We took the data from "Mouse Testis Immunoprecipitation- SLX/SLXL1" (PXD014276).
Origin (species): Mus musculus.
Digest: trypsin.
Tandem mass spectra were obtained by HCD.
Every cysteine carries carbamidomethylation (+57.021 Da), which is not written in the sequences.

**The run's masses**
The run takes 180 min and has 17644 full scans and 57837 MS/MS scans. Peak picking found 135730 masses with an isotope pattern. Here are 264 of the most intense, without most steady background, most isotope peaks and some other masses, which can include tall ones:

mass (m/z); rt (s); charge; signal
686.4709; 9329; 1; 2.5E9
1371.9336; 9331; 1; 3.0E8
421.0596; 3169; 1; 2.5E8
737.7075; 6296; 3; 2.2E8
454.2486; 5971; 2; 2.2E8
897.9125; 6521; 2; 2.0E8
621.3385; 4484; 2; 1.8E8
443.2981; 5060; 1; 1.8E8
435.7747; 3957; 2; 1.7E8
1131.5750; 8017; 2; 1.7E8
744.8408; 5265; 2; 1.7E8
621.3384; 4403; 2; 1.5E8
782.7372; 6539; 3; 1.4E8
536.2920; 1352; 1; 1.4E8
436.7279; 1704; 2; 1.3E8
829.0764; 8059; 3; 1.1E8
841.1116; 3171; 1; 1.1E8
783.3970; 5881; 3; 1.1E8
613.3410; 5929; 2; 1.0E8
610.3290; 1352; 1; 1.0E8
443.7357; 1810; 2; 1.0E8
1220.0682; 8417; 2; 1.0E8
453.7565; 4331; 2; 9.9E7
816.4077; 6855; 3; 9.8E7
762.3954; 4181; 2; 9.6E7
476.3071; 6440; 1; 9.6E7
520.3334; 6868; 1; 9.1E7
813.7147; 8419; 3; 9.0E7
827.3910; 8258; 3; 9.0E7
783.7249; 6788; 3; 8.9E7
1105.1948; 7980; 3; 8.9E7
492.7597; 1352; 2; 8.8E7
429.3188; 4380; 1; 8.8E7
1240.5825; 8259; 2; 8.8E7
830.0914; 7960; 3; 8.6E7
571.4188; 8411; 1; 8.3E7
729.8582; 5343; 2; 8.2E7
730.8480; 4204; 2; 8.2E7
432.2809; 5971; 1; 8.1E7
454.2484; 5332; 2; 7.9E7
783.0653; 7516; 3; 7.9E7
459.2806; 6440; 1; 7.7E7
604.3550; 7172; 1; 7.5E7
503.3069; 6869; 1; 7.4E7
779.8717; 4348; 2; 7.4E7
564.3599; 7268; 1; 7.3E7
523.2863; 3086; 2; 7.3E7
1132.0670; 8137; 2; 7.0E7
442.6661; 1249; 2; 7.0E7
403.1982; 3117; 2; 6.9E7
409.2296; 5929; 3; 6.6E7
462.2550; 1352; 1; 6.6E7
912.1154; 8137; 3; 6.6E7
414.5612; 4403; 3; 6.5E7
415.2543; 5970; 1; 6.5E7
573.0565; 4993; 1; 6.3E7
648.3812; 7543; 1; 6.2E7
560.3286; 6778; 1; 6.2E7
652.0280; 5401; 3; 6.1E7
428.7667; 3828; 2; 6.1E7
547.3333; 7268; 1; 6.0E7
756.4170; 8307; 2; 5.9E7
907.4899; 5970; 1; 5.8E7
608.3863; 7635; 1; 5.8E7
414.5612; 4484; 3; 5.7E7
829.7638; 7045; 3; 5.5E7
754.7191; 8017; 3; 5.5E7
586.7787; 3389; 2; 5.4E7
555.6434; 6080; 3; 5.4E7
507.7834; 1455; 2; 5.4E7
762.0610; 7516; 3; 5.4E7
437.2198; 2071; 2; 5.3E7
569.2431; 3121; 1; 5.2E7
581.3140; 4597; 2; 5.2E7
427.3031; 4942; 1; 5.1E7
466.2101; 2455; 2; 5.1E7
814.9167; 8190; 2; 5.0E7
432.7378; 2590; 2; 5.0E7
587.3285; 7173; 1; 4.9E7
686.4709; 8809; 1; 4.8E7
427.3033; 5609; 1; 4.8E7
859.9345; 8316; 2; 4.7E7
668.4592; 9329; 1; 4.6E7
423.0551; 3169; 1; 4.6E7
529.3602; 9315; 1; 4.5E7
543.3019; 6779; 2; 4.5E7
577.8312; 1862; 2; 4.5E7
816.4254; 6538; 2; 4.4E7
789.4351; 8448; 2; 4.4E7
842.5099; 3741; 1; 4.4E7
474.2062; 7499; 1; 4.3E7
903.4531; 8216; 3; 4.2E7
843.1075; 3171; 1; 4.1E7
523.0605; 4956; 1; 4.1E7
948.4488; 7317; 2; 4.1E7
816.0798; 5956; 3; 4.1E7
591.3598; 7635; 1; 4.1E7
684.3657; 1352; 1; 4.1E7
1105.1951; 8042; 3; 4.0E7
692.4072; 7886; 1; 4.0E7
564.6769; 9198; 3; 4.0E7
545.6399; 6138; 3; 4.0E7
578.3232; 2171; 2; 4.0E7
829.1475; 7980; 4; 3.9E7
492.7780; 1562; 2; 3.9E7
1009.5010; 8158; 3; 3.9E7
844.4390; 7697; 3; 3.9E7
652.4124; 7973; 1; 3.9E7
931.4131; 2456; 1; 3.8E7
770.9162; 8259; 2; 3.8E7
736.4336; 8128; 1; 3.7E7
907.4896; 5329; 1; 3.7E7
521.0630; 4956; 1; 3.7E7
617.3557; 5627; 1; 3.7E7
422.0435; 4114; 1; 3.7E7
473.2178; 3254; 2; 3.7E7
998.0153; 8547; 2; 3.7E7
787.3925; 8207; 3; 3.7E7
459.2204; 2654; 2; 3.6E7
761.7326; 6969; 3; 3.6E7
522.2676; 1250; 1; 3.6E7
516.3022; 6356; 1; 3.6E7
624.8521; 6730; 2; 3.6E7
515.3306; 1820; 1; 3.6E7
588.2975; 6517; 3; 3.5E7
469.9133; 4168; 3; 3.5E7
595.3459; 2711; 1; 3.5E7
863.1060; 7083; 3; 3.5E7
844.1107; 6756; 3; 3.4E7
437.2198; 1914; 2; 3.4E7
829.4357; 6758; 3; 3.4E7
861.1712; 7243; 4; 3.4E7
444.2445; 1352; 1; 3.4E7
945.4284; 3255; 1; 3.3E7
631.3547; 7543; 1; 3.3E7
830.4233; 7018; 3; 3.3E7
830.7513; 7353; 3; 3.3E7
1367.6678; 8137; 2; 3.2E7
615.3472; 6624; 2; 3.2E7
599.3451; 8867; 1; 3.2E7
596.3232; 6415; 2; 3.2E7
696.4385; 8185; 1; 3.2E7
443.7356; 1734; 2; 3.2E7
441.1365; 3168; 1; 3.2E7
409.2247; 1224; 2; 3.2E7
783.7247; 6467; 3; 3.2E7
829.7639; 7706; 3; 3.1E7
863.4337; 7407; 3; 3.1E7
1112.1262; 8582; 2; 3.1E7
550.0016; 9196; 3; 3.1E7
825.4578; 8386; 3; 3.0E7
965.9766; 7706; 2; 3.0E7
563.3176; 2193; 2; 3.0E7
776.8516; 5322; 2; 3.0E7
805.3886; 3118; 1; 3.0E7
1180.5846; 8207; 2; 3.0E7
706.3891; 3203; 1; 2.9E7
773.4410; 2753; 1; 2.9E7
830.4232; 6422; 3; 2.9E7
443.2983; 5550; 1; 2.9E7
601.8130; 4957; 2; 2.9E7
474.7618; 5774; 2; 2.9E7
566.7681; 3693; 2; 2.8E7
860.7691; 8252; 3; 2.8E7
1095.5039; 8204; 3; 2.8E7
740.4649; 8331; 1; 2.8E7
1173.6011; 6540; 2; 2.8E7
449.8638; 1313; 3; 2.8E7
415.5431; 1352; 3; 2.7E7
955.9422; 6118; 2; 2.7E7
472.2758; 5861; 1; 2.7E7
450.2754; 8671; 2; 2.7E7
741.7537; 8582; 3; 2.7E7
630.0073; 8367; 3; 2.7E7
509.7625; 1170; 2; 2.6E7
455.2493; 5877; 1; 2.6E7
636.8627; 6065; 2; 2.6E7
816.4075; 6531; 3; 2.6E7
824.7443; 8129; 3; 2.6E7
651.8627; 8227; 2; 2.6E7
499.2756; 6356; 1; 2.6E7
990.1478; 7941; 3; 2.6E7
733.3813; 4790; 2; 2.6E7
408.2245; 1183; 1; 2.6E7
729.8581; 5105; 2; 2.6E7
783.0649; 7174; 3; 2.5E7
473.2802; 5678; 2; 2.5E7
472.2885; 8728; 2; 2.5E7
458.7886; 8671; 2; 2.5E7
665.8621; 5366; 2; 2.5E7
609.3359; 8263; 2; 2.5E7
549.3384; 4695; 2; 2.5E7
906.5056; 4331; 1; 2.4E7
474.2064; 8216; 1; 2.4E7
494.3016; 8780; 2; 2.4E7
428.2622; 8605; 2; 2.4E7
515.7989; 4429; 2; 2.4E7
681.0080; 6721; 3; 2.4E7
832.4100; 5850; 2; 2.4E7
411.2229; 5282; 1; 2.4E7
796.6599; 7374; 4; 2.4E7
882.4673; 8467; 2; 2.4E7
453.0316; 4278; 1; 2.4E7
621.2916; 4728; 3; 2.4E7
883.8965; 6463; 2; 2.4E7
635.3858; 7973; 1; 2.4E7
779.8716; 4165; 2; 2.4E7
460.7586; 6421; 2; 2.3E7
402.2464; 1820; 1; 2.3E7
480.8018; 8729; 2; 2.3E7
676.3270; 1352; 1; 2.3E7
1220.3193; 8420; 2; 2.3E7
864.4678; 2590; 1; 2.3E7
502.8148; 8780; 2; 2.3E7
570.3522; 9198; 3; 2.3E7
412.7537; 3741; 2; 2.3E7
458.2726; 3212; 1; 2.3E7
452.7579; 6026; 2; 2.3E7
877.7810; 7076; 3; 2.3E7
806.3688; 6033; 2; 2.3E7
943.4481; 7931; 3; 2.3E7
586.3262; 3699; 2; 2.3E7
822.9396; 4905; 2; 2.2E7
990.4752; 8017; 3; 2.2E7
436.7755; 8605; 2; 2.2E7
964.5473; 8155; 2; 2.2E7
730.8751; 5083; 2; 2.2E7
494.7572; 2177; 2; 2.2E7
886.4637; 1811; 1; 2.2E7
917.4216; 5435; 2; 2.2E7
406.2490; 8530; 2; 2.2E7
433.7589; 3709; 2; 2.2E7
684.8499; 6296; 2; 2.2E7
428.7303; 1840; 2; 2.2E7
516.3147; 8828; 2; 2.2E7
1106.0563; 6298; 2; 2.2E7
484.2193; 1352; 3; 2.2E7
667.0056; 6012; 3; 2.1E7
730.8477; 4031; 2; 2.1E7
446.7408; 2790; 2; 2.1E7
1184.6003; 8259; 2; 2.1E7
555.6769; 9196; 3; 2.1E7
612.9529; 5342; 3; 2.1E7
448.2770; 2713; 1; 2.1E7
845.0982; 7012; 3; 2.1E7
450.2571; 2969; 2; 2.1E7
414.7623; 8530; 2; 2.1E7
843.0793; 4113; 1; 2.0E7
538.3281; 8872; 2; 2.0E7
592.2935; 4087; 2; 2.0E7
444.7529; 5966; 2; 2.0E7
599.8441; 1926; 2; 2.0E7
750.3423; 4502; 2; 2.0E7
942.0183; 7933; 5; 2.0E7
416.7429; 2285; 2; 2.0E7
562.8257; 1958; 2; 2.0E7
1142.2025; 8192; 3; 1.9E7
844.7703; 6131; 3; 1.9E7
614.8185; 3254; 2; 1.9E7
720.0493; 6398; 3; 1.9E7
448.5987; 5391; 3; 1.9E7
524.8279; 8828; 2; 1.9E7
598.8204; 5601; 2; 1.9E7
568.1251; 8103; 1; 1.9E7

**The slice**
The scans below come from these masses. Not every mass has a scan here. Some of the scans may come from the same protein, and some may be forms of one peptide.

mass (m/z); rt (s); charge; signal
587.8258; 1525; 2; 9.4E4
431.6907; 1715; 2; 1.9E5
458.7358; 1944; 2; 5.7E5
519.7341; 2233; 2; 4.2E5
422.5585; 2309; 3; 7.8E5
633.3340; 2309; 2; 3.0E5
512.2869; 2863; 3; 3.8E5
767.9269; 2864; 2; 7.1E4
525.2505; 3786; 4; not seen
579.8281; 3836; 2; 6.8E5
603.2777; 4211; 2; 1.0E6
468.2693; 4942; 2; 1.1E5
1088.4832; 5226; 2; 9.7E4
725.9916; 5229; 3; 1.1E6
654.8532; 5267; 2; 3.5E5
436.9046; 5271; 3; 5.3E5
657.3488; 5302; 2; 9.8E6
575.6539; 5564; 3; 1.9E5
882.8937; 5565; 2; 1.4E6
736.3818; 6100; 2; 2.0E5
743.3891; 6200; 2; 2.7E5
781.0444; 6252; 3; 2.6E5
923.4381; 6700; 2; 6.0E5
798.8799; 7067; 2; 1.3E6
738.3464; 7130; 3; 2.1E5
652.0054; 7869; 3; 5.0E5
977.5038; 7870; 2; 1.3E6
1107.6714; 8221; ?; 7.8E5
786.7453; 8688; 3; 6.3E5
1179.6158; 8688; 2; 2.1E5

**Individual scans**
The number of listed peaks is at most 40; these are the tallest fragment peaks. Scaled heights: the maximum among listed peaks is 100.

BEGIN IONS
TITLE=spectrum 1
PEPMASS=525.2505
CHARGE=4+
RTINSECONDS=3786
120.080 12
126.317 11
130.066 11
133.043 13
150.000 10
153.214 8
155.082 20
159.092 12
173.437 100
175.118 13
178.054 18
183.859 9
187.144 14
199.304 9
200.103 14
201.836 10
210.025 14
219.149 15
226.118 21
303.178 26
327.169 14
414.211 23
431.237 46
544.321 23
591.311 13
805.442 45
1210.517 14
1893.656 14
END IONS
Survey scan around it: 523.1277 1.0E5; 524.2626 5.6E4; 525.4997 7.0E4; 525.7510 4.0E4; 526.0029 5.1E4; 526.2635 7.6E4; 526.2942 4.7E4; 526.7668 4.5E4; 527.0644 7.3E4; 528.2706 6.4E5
Assignment: EACEEQHKLEWNLQQR
Confidence: 0.90
Protein: Coiled-coil domain-containing protein 77 (Ccdc77, Q9CZH8)
Labelled peaks:
175.118	y1+
303.178	y2+
431.237	y3+
544.321	y4+
414.211	y3-NH3+
133.043	imm(C(cam))
159.092	imm(W)

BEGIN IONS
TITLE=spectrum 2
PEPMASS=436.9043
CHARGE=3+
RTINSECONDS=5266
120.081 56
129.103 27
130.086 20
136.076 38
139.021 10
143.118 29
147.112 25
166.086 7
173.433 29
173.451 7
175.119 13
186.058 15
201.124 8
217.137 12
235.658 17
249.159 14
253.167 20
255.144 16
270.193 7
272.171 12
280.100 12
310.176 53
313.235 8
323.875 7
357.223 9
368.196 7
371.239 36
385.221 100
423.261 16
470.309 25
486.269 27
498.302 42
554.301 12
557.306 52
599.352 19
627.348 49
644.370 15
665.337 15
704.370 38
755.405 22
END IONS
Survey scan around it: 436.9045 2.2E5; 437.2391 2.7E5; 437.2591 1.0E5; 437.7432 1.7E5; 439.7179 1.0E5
Assignment: LRDLEQMLYK
Confidence: 0.99
Protein: Coiled-coil domain-containing protein 77 (Ccdc77, Q9CZH8)
Labelled peaks:
147.112	y1+
310.176	y2+
423.261	y3+
554.301	y4+
270.193	b2+
385.221	b3+
498.302	b4+
627.348	b5+
755.405	b6+
129.103	y1-H2O+
130.086	y1-NH3+
665.337	y5-NH3+
253.167	b2-NH3+
368.196	b3-NH3+
357.223	a3+
470.309	a4+
599.352	a5+
136.076	imm(Y)
Likely co-fragmented peptide: GLFADVPR (2+), giving y1+ 175.119, y2+ 272.171, y3+ 371.239, y4+ 486.269, y5+ 557.306, y6+ 704.370

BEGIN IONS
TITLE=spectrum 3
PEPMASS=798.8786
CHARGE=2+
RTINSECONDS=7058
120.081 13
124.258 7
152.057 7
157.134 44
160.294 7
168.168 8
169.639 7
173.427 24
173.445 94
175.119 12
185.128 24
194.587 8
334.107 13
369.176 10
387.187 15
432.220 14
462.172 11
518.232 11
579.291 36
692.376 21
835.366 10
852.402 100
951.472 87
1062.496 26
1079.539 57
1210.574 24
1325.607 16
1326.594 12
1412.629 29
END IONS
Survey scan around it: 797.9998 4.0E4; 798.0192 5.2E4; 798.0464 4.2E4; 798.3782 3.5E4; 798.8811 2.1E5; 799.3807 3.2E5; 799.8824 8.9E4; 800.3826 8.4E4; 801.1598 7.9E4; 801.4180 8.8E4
Assignment: ALSDMQVCLFQER
Confidence: 0.99
Protein: Coiled-coil domain-containing protein 77 (Ccdc77, Q9CZH8)
Labelled peaks:
175.119	y1+
432.220	y3+
579.291	y4+
692.376	y5+
852.402	y6+
951.472	y7+
1079.539	y8+
1210.574	y9+
1325.607	y10+
1412.629	y11+
185.128	b2+
387.187	b4+
518.232	b5+
1062.496	y8-NH3+
369.176	b4-H2O+
157.134	a2+
334.107	internal-SDM
120.081	imm(F)

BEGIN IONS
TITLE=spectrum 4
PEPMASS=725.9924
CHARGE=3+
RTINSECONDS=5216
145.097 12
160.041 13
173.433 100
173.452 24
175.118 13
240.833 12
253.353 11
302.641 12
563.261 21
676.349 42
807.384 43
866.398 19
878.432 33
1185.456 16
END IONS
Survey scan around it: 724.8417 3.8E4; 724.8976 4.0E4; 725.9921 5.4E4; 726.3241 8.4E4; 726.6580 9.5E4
Assignment: ATMNNTHGDQDLAMLCEVR
Confidence: 0.90
Protein: Coiled-coil domain-containing protein 77 (Ccdc77, Q9CZH8)
Labelled peaks:
175.118	y1+
563.261	y4+
676.349	y5+
807.384	y6+
878.432	y7+
1185.456	b11+
145.097	a2+

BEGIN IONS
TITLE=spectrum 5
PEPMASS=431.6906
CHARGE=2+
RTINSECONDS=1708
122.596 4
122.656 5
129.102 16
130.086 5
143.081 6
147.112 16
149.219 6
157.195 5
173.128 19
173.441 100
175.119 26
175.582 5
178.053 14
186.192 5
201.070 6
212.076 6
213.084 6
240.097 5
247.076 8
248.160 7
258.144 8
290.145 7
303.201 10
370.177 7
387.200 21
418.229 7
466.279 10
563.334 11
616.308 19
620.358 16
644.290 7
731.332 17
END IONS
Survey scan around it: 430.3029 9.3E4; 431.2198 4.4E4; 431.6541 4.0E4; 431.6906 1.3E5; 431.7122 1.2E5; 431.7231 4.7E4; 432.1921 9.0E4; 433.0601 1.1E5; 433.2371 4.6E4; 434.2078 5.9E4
Assignment: MDTQPDR
Confidence: 0.98
Protein: GAS2-like protein 1 (Gas2l1, Q8JZP9)
Labelled peaks:
175.119	y1+
290.145	y2+
387.200	y3+
616.308	y5+
731.332	y6+
247.076	b2+
370.177	y3-NH3+

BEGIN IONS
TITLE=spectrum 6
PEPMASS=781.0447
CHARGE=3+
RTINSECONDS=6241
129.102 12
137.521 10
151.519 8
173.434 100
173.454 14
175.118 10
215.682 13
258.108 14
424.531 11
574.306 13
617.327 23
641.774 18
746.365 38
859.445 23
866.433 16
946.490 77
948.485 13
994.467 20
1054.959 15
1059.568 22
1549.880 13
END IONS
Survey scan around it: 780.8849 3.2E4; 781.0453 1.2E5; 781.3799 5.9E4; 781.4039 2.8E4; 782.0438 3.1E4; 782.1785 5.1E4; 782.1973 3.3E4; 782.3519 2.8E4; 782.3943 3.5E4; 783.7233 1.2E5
Assignment: KLSNMYQEQCISLEEELAR
Confidence: 0.90
Protein: Coiled-coil domain-containing protein 77 (Ccdc77, Q9CZH8)
Labelled peaks:
175.118	y1+
617.327	y5+
746.365	y6+
859.445	y7+
946.490	y8+
1059.568	y9+
574.306	b5+
994.467	b8+
641.774	b10++
258.108	internal-QE

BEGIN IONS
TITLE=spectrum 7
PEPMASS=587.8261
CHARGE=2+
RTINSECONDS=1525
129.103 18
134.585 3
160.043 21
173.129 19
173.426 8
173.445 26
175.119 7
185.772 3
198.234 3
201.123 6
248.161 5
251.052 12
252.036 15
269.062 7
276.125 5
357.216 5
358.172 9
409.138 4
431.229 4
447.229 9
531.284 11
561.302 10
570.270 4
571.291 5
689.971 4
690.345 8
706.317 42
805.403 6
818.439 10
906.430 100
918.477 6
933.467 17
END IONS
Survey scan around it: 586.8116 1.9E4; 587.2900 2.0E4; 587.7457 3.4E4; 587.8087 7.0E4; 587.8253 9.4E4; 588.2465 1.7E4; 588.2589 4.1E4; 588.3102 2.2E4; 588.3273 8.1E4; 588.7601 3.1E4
Assignment: IKDKEGISER
Confidence: 0.99
Protein: Coiled-coil domain-containing protein 77 (Ccdc77, Q9CZH8)
Labelled peaks:
175.119	y1+
561.302	y5+
690.345	y6+
818.439	y7+
933.467	y8+
531.284	y9++
357.216	b3+

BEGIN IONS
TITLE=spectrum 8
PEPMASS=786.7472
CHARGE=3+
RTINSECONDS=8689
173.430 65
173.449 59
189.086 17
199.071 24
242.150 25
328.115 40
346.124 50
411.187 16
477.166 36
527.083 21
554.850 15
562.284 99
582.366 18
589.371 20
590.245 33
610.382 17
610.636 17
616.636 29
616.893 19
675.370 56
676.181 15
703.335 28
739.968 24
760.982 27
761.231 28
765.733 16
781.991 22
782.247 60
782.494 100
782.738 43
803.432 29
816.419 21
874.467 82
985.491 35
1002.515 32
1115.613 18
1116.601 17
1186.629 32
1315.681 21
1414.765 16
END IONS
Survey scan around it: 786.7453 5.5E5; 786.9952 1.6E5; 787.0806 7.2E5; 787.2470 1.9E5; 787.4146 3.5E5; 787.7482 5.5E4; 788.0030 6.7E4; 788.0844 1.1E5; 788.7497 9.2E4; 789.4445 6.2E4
Assignment: DTEMLLLQVEALQAQLGEQTK
Confidence: 0.99
Protein: Coiled-coil domain-containing protein 77 (Ccdc77, Q9CZH8)
Labelled peaks:
562.284	y5+
675.370	y6+
803.432	y7+
874.467	y8+
1002.515	y9+
1115.613	y10+
1186.629	y11+
1315.681	y12+
1414.765	y13+
346.124	b3+
477.166	b4+
590.245	b5+
703.335	b6+
816.419	b7+
985.491	y9-NH3+
199.071	b2-H2O+
328.115	b3-H2O+
189.086	a2+
242.150	internal-LQ

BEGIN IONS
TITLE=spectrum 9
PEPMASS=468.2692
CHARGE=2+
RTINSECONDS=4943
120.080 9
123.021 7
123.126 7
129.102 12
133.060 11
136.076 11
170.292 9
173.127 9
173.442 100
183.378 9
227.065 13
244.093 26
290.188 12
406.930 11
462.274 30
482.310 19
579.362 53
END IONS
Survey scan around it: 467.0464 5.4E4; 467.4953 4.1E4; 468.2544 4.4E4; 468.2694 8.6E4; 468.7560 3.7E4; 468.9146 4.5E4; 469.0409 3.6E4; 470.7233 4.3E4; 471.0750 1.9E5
Assignment: DQLPPLPR
Confidence: 0.90
Protein: GAS2-like protein 1 (Gas2l1, Q8JZP9)
Labelled peaks:
482.310	y4+
579.362	y5+
290.188	y5++
244.093	b2+
227.065	b2-NH3+

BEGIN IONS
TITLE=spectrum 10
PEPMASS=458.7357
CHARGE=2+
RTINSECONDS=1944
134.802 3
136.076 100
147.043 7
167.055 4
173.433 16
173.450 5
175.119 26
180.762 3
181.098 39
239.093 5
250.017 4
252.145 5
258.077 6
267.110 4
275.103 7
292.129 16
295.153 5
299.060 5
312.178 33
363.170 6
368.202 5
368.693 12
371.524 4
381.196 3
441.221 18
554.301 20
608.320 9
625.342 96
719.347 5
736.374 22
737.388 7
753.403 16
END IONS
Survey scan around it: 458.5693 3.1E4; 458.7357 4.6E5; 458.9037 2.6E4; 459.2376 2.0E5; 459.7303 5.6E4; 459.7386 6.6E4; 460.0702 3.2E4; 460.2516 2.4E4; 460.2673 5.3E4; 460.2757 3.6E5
Assignment: YQALEHR
Confidence: 0.99
Protein: Coiled-coil domain-containing protein 77 (Ccdc77, Q9CZH8)
Labelled peaks:
175.119	y1+
312.178	y2+
441.221	y3+
554.301	y4+
625.342	y5+
753.403	y6+
292.129	b2+
363.170	b3+
295.153	y2-NH3+
608.320	y5-NH3+
736.374	y6-NH3+
368.202	y6-H2O++
368.693	y6-NH3++
275.103	b2-NH3+
267.110	internal-EH
136.076	imm(Y)

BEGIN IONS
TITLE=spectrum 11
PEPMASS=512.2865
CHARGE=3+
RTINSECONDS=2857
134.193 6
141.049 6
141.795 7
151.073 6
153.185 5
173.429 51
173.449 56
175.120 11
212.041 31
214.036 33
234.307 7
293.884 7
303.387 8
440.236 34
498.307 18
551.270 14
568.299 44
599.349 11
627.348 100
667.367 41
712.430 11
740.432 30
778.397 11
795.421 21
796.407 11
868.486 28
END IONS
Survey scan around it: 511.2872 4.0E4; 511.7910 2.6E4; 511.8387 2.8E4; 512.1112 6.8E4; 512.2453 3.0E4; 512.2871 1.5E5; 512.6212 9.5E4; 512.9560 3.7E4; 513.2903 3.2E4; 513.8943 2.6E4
Assignment: IRVEEIQVQHQR
Confidence: 0.99
Protein: Coiled-coil domain-containing protein 77 (Ccdc77, Q9CZH8)
Labelled peaks:
175.120	y1+
440.236	y3+
568.299	y4+
667.367	y5+
795.421	y6+
498.307	b4+
627.348	b5+
740.432	b6+
868.486	b7+
551.270	y4-NH3+
778.397	y6-NH3+
599.349	a5+

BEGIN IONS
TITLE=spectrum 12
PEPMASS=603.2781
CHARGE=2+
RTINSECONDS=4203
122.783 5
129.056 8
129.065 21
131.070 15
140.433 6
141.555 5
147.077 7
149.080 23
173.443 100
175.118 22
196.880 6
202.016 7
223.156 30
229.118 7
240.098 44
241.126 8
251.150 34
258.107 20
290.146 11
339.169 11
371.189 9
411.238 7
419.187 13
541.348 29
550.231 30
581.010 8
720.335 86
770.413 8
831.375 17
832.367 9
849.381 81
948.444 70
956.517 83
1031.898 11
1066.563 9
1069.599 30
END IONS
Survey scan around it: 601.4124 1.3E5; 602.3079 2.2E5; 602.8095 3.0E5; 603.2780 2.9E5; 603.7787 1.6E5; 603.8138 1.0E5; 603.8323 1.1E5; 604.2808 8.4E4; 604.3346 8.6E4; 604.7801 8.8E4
Assignment: EQVEGLMEDR
Confidence: 0.99
Protein: Coiled-coil domain-containing protein 77 (Ccdc77, Q9CZH8)
Labelled peaks:
175.118	y1+
290.146	y2+
419.187	y3+
550.231	y4+
720.335	y6+
849.381	y7+
948.444	y8+
258.107	b2+
831.375	y7-H2O+
240.098	b2-H2O+
339.169	b3-H2O+
229.118	internal-VE

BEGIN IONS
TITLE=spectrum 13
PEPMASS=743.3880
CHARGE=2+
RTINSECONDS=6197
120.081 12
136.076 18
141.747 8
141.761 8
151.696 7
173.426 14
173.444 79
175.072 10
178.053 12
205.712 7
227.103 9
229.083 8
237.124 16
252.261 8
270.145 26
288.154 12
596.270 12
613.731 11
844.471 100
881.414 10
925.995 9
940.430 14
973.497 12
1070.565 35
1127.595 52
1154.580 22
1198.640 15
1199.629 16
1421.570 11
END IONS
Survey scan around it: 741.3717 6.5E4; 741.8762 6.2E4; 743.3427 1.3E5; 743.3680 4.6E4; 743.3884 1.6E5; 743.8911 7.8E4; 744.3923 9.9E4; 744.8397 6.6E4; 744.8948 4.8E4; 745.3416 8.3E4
Assignment: SSLAGPEPSLTWAR(me)
Confidence: 0.35
Protein: GAS2-like protein 1 (Gas2l1, Q8JZP9), if the peptide is right
Labelled peaks:
844.471	y7+
973.497	y8+
1070.565	y9+
1127.595	y10+
1198.640	y11+
175.072	b2+
288.154	b3+
270.145	b3-H2O+
227.103	internal-PE

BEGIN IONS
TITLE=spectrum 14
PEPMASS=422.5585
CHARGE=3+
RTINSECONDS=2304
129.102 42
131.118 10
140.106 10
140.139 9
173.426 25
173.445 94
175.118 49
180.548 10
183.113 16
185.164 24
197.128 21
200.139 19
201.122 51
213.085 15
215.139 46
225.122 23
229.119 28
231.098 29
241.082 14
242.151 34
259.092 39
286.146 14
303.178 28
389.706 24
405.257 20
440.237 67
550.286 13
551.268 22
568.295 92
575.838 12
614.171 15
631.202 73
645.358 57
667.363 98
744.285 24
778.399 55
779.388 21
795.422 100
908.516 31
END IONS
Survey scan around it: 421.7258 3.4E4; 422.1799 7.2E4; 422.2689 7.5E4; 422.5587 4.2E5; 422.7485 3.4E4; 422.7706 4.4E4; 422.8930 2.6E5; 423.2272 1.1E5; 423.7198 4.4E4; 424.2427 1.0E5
Relative to scan 11, the neutral mass is about 269.18 Da lighter. Recurring here: that scan's y1+, y3+, y4+, y5+ and y6+. Shifted by that mass: scan 11's b4+ to 229.119 (b2+ here).
Assignment: VEEIQVQHQR
Confidence: 0.99
Protein: Coiled-coil domain-containing protein 77 (Ccdc77, Q9CZH8)
Labelled peaks:
175.118	y1+
303.178	y2+
440.237	y3+
568.295	y4+
667.363	y5+
795.422	y6+
229.119	b2+
550.286	y4-H2O+
551.268	y4-NH3+
778.399	y6-NH3+
389.706	y6-NH3++
201.122	a2+
231.098	internal-EE-CO
241.082	internal-EE-H2O
242.151	internal-IQ
259.092	internal-EE

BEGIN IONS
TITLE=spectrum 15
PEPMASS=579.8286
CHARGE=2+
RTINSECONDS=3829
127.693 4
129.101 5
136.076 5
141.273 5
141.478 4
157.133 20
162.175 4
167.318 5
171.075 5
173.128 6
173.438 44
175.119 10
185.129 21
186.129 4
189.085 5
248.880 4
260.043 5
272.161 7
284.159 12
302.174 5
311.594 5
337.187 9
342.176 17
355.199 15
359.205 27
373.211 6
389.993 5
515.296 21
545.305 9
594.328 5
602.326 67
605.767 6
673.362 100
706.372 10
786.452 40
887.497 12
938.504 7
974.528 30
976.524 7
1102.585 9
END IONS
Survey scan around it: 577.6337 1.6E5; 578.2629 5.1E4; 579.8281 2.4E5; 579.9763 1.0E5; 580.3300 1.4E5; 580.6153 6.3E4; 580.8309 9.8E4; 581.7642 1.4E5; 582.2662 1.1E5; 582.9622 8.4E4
Assignment: LGTTLDAQALR
Confidence: 0.90
Protein: ATP-dependent clpX-like chaperone, mitochondrial (Clpx, Q9JHS4)
Labelled peaks:
175.119	y1+
673.362	y6+
337.187	y6++
786.452	y7+
887.497	y8+
272.161	b3+
373.211	b4+
355.199	b4-H2O+

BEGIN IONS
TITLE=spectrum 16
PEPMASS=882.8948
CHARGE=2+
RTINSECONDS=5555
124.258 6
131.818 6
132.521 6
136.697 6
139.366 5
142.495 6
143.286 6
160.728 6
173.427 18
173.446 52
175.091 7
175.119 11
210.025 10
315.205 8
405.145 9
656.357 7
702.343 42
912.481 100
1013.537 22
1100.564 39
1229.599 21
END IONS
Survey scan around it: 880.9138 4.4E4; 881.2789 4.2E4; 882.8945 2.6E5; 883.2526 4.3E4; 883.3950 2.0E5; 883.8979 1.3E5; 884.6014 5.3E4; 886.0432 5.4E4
Assignment: MADSMESTPLPSVEDR
Confidence: 0.90
Protein: Coiled-coil domain-containing protein 77 (Ccdc77, Q9CZH8)
Labelled peaks:
175.119	y1+
702.343	y6+
912.481	y8+
1013.537	y9+
1100.564	y10+
1229.599	y11+
405.145	b4+
175.091	a2+

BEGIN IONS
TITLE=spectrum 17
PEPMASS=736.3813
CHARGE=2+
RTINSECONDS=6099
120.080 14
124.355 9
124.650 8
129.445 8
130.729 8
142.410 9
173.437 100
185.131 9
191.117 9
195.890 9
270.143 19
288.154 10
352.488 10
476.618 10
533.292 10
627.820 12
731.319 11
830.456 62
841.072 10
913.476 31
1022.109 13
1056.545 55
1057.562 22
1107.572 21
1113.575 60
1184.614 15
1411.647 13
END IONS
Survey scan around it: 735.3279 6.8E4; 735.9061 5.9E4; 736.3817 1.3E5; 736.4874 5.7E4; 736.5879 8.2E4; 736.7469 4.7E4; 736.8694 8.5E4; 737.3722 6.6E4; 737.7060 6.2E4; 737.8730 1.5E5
Assignment: SSLAGPEPSLTWAR
Confidence: 0.90
Protein: GAS2-like protein 1 (Gas2l1, Q8JZP9)
Labelled peaks:
533.292	y4+
830.456	y7+
1056.545	y9+
1113.575	y10+
1184.614	y11+
288.154	b3+
270.143	b3-H2O+
185.131	internal-LA

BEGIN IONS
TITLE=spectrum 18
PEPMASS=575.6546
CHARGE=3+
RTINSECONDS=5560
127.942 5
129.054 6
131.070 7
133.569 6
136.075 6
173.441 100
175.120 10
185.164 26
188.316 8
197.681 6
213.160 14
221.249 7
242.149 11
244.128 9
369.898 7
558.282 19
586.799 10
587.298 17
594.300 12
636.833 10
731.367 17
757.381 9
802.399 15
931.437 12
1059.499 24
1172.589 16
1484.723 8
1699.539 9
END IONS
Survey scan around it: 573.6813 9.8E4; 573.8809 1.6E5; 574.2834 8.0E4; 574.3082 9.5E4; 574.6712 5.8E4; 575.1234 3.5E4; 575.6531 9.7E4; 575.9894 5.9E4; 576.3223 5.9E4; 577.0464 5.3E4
Assignment: VLLQVLQEAHQQYR
Confidence: 0.99
Protein: Sperm-associated antigen 17 (Spag17, Q5S003)
Labelled peaks:
175.120	y1+
594.300	y4+
731.367	y5+
802.399	y6+
931.437	y7+
1059.499	y8+
1172.589	y9+
586.799	y9++
213.160	b2+
185.164	a2+
136.075	imm(Y)

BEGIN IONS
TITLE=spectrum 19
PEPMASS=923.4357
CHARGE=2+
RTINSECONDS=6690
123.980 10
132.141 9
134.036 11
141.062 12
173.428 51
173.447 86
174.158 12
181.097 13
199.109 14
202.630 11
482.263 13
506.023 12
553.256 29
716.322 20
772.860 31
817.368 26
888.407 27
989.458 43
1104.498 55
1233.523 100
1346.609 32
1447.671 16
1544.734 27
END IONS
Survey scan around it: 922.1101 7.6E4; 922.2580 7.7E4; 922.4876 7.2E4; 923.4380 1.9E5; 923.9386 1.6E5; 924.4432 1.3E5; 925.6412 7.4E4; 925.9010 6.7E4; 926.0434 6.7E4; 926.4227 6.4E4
Assignment: STGPGTGTGTAYDRKDYV
Confidence: 0.60
Protein: Claudin-3 (Cldn3, Q9Z0G9), if the peptide is right
Labelled peaks:
716.322	b9+
817.368	b10+
888.407	b11+

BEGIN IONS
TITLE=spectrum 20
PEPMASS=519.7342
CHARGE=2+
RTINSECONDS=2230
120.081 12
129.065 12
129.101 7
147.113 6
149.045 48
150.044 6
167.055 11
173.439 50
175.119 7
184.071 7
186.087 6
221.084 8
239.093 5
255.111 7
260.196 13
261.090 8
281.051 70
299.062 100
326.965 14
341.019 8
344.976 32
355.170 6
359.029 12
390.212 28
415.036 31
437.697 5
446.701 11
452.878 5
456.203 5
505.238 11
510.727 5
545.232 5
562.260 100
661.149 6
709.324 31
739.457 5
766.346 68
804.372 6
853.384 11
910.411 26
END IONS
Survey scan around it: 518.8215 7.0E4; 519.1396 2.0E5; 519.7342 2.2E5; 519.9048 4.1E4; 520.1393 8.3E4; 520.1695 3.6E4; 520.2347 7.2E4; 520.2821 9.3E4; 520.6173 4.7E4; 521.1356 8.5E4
Assignment: GAGSGFGDTNR
Confidence: 0.99
Protein: Coiled-coil domain-containing protein 77 (Ccdc77, Q9CZH8)
Labelled peaks:
175.119	y1+
390.212	y3+
505.238	y4+
562.260	y5+
709.324	y6+
355.170	y6++
766.346	y7+
853.384	y8+
910.411	y9+
129.065	b2+
186.087	b3+
545.232	y5-NH3+
446.701	y9-H2O++
255.111	b4-H2O+
510.727	precursor-H2O++
120.081	imm(F)

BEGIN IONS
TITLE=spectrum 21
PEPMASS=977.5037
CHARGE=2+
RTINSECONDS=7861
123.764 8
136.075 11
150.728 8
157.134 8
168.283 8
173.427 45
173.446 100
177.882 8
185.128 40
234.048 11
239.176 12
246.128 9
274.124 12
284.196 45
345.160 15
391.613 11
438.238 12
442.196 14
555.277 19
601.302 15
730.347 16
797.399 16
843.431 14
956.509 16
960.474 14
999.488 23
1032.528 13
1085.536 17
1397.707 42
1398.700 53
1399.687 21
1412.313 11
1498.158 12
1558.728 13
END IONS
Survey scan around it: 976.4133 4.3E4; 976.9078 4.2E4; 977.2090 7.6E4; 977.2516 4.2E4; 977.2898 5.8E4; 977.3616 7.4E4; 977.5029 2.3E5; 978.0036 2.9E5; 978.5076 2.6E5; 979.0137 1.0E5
Assignment: LAVLCPSQELLEYYQK
Confidence: 0.99
Protein: Coiled-coil domain-containing protein 77 (Ccdc77, Q9CZH8)
Labelled peaks:
438.238	y3+
601.302	y4+
730.347	y5+
843.431	y6+
956.509	y7+
1397.707	y11+
185.128	b2+
284.196	b3+
157.134	a2+
442.196	internal-PSQE
555.277	internal-PSQEL
136.075	imm(Y)
1398.700	y11+ iso1

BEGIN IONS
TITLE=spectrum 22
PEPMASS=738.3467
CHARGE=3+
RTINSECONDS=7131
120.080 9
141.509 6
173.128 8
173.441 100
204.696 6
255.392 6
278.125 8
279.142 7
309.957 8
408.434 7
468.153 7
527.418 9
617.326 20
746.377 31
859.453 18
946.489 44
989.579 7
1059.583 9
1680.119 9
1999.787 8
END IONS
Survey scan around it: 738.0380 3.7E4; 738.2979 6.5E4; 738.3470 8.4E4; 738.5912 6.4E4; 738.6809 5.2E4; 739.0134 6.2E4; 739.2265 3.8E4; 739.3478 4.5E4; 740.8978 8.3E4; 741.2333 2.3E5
Against scan 6, this peptide measures about 128.09 Da lighter. Recurring here: that scan's y5+, y6+, y7+, y8+ and y9+.
Assignment: LSNMYQEQCISLEEELAR
Confidence: 0.90
Protein: Coiled-coil domain-containing protein 77 (Ccdc77, Q9CZH8)
Labelled peaks:
617.326	y5+
746.377	y6+
859.453	y7+
946.489	y8+
1059.583	y9+
173.128	a2+

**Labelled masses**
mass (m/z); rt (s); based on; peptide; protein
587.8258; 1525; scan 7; IKDKEGISER; Ccdc77
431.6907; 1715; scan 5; MDTQPDR; Gas2l1
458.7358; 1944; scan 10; YQALEHR; Ccdc77
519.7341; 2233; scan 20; GAGSGFGDTNR; Ccdc77
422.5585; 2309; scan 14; VEEIQVQHQR; Ccdc77
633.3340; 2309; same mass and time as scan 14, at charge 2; VEEIQVQHQR; Ccdc77
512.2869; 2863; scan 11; IRVEEIQVQHQR; Ccdc77
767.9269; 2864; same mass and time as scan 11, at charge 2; IRVEEIQVQHQR; Ccdc77
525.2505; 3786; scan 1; EACEEQHKLEWNLQQR; Ccdc77
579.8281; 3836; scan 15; LGTTLDAQALR; Clpx
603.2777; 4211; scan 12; EQVEGLMEDR; Ccdc77
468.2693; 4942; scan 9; DQLPPLPR; Gas2l1
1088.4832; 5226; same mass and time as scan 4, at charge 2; ATMNNTHGDQDLAMLCEVR; Ccdc77
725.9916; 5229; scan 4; ATMNNTHGDQDLAMLCEVR; Ccdc77
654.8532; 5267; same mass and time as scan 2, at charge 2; LRDLEQMLYK; Ccdc77
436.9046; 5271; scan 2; LRDLEQMLYK; Ccdc77
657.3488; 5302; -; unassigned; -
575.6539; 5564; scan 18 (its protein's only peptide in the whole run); VLLQVLQEAHQQYR; Spag17 (rests on one peptide)
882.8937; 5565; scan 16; MADSMESTPLPSVEDR; Ccdc77
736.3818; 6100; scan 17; SSLAGPEPSLTWAR; Gas2l1
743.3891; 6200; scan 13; SSLAGPEPSLTWAR(me) (only a guess); Gas2l1, if the peptide is right
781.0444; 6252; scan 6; KLSNMYQEQCISLEEELAR; Ccdc77
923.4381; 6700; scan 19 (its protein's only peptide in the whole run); STGPGTGTGTAYDRKDYV (uncertain); Cldn3, if the peptide is right (rests on one peptide)
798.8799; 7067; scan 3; ALSDMQVCLFQER; Ccdc77
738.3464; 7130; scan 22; LSNMYQEQCISLEEELAR; Ccdc77
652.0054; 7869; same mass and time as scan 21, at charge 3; LAVLCPSQELLEYYQK; Ccdc77
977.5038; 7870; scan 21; LAVLCPSQELLEYYQK; Ccdc77
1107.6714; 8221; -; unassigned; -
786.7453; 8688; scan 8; DTEMLLLQVEALQAQLGEQTK; Ccdc77
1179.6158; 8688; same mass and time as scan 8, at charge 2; DTEMLLLQVEALQAQLGEQTK; Ccdc77

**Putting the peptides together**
- Scans 1, 2, 3, 4, 6, 7, 8, 10, 11, 12, 14, 16, 20, 21 and 22: 15 peptides of Coiled-coil domain-containing protein 77 (Ccdc77, Q9CZH8). These scans cover residues 21-31, 35-66, 87-102, 112-124, 204-213, 217-237, 241-250, 252-263, 358-376, 406-412 and 431-459 of its 489 residues.
- Scans 5, 9 and 17: 3 peptides of GAS2-like protein 1 (Gas2l1, Q8JZP9). These scans cover residues 340-347, 617-630 and 633-639 of its 678 residues. Scan 13 may belong here too.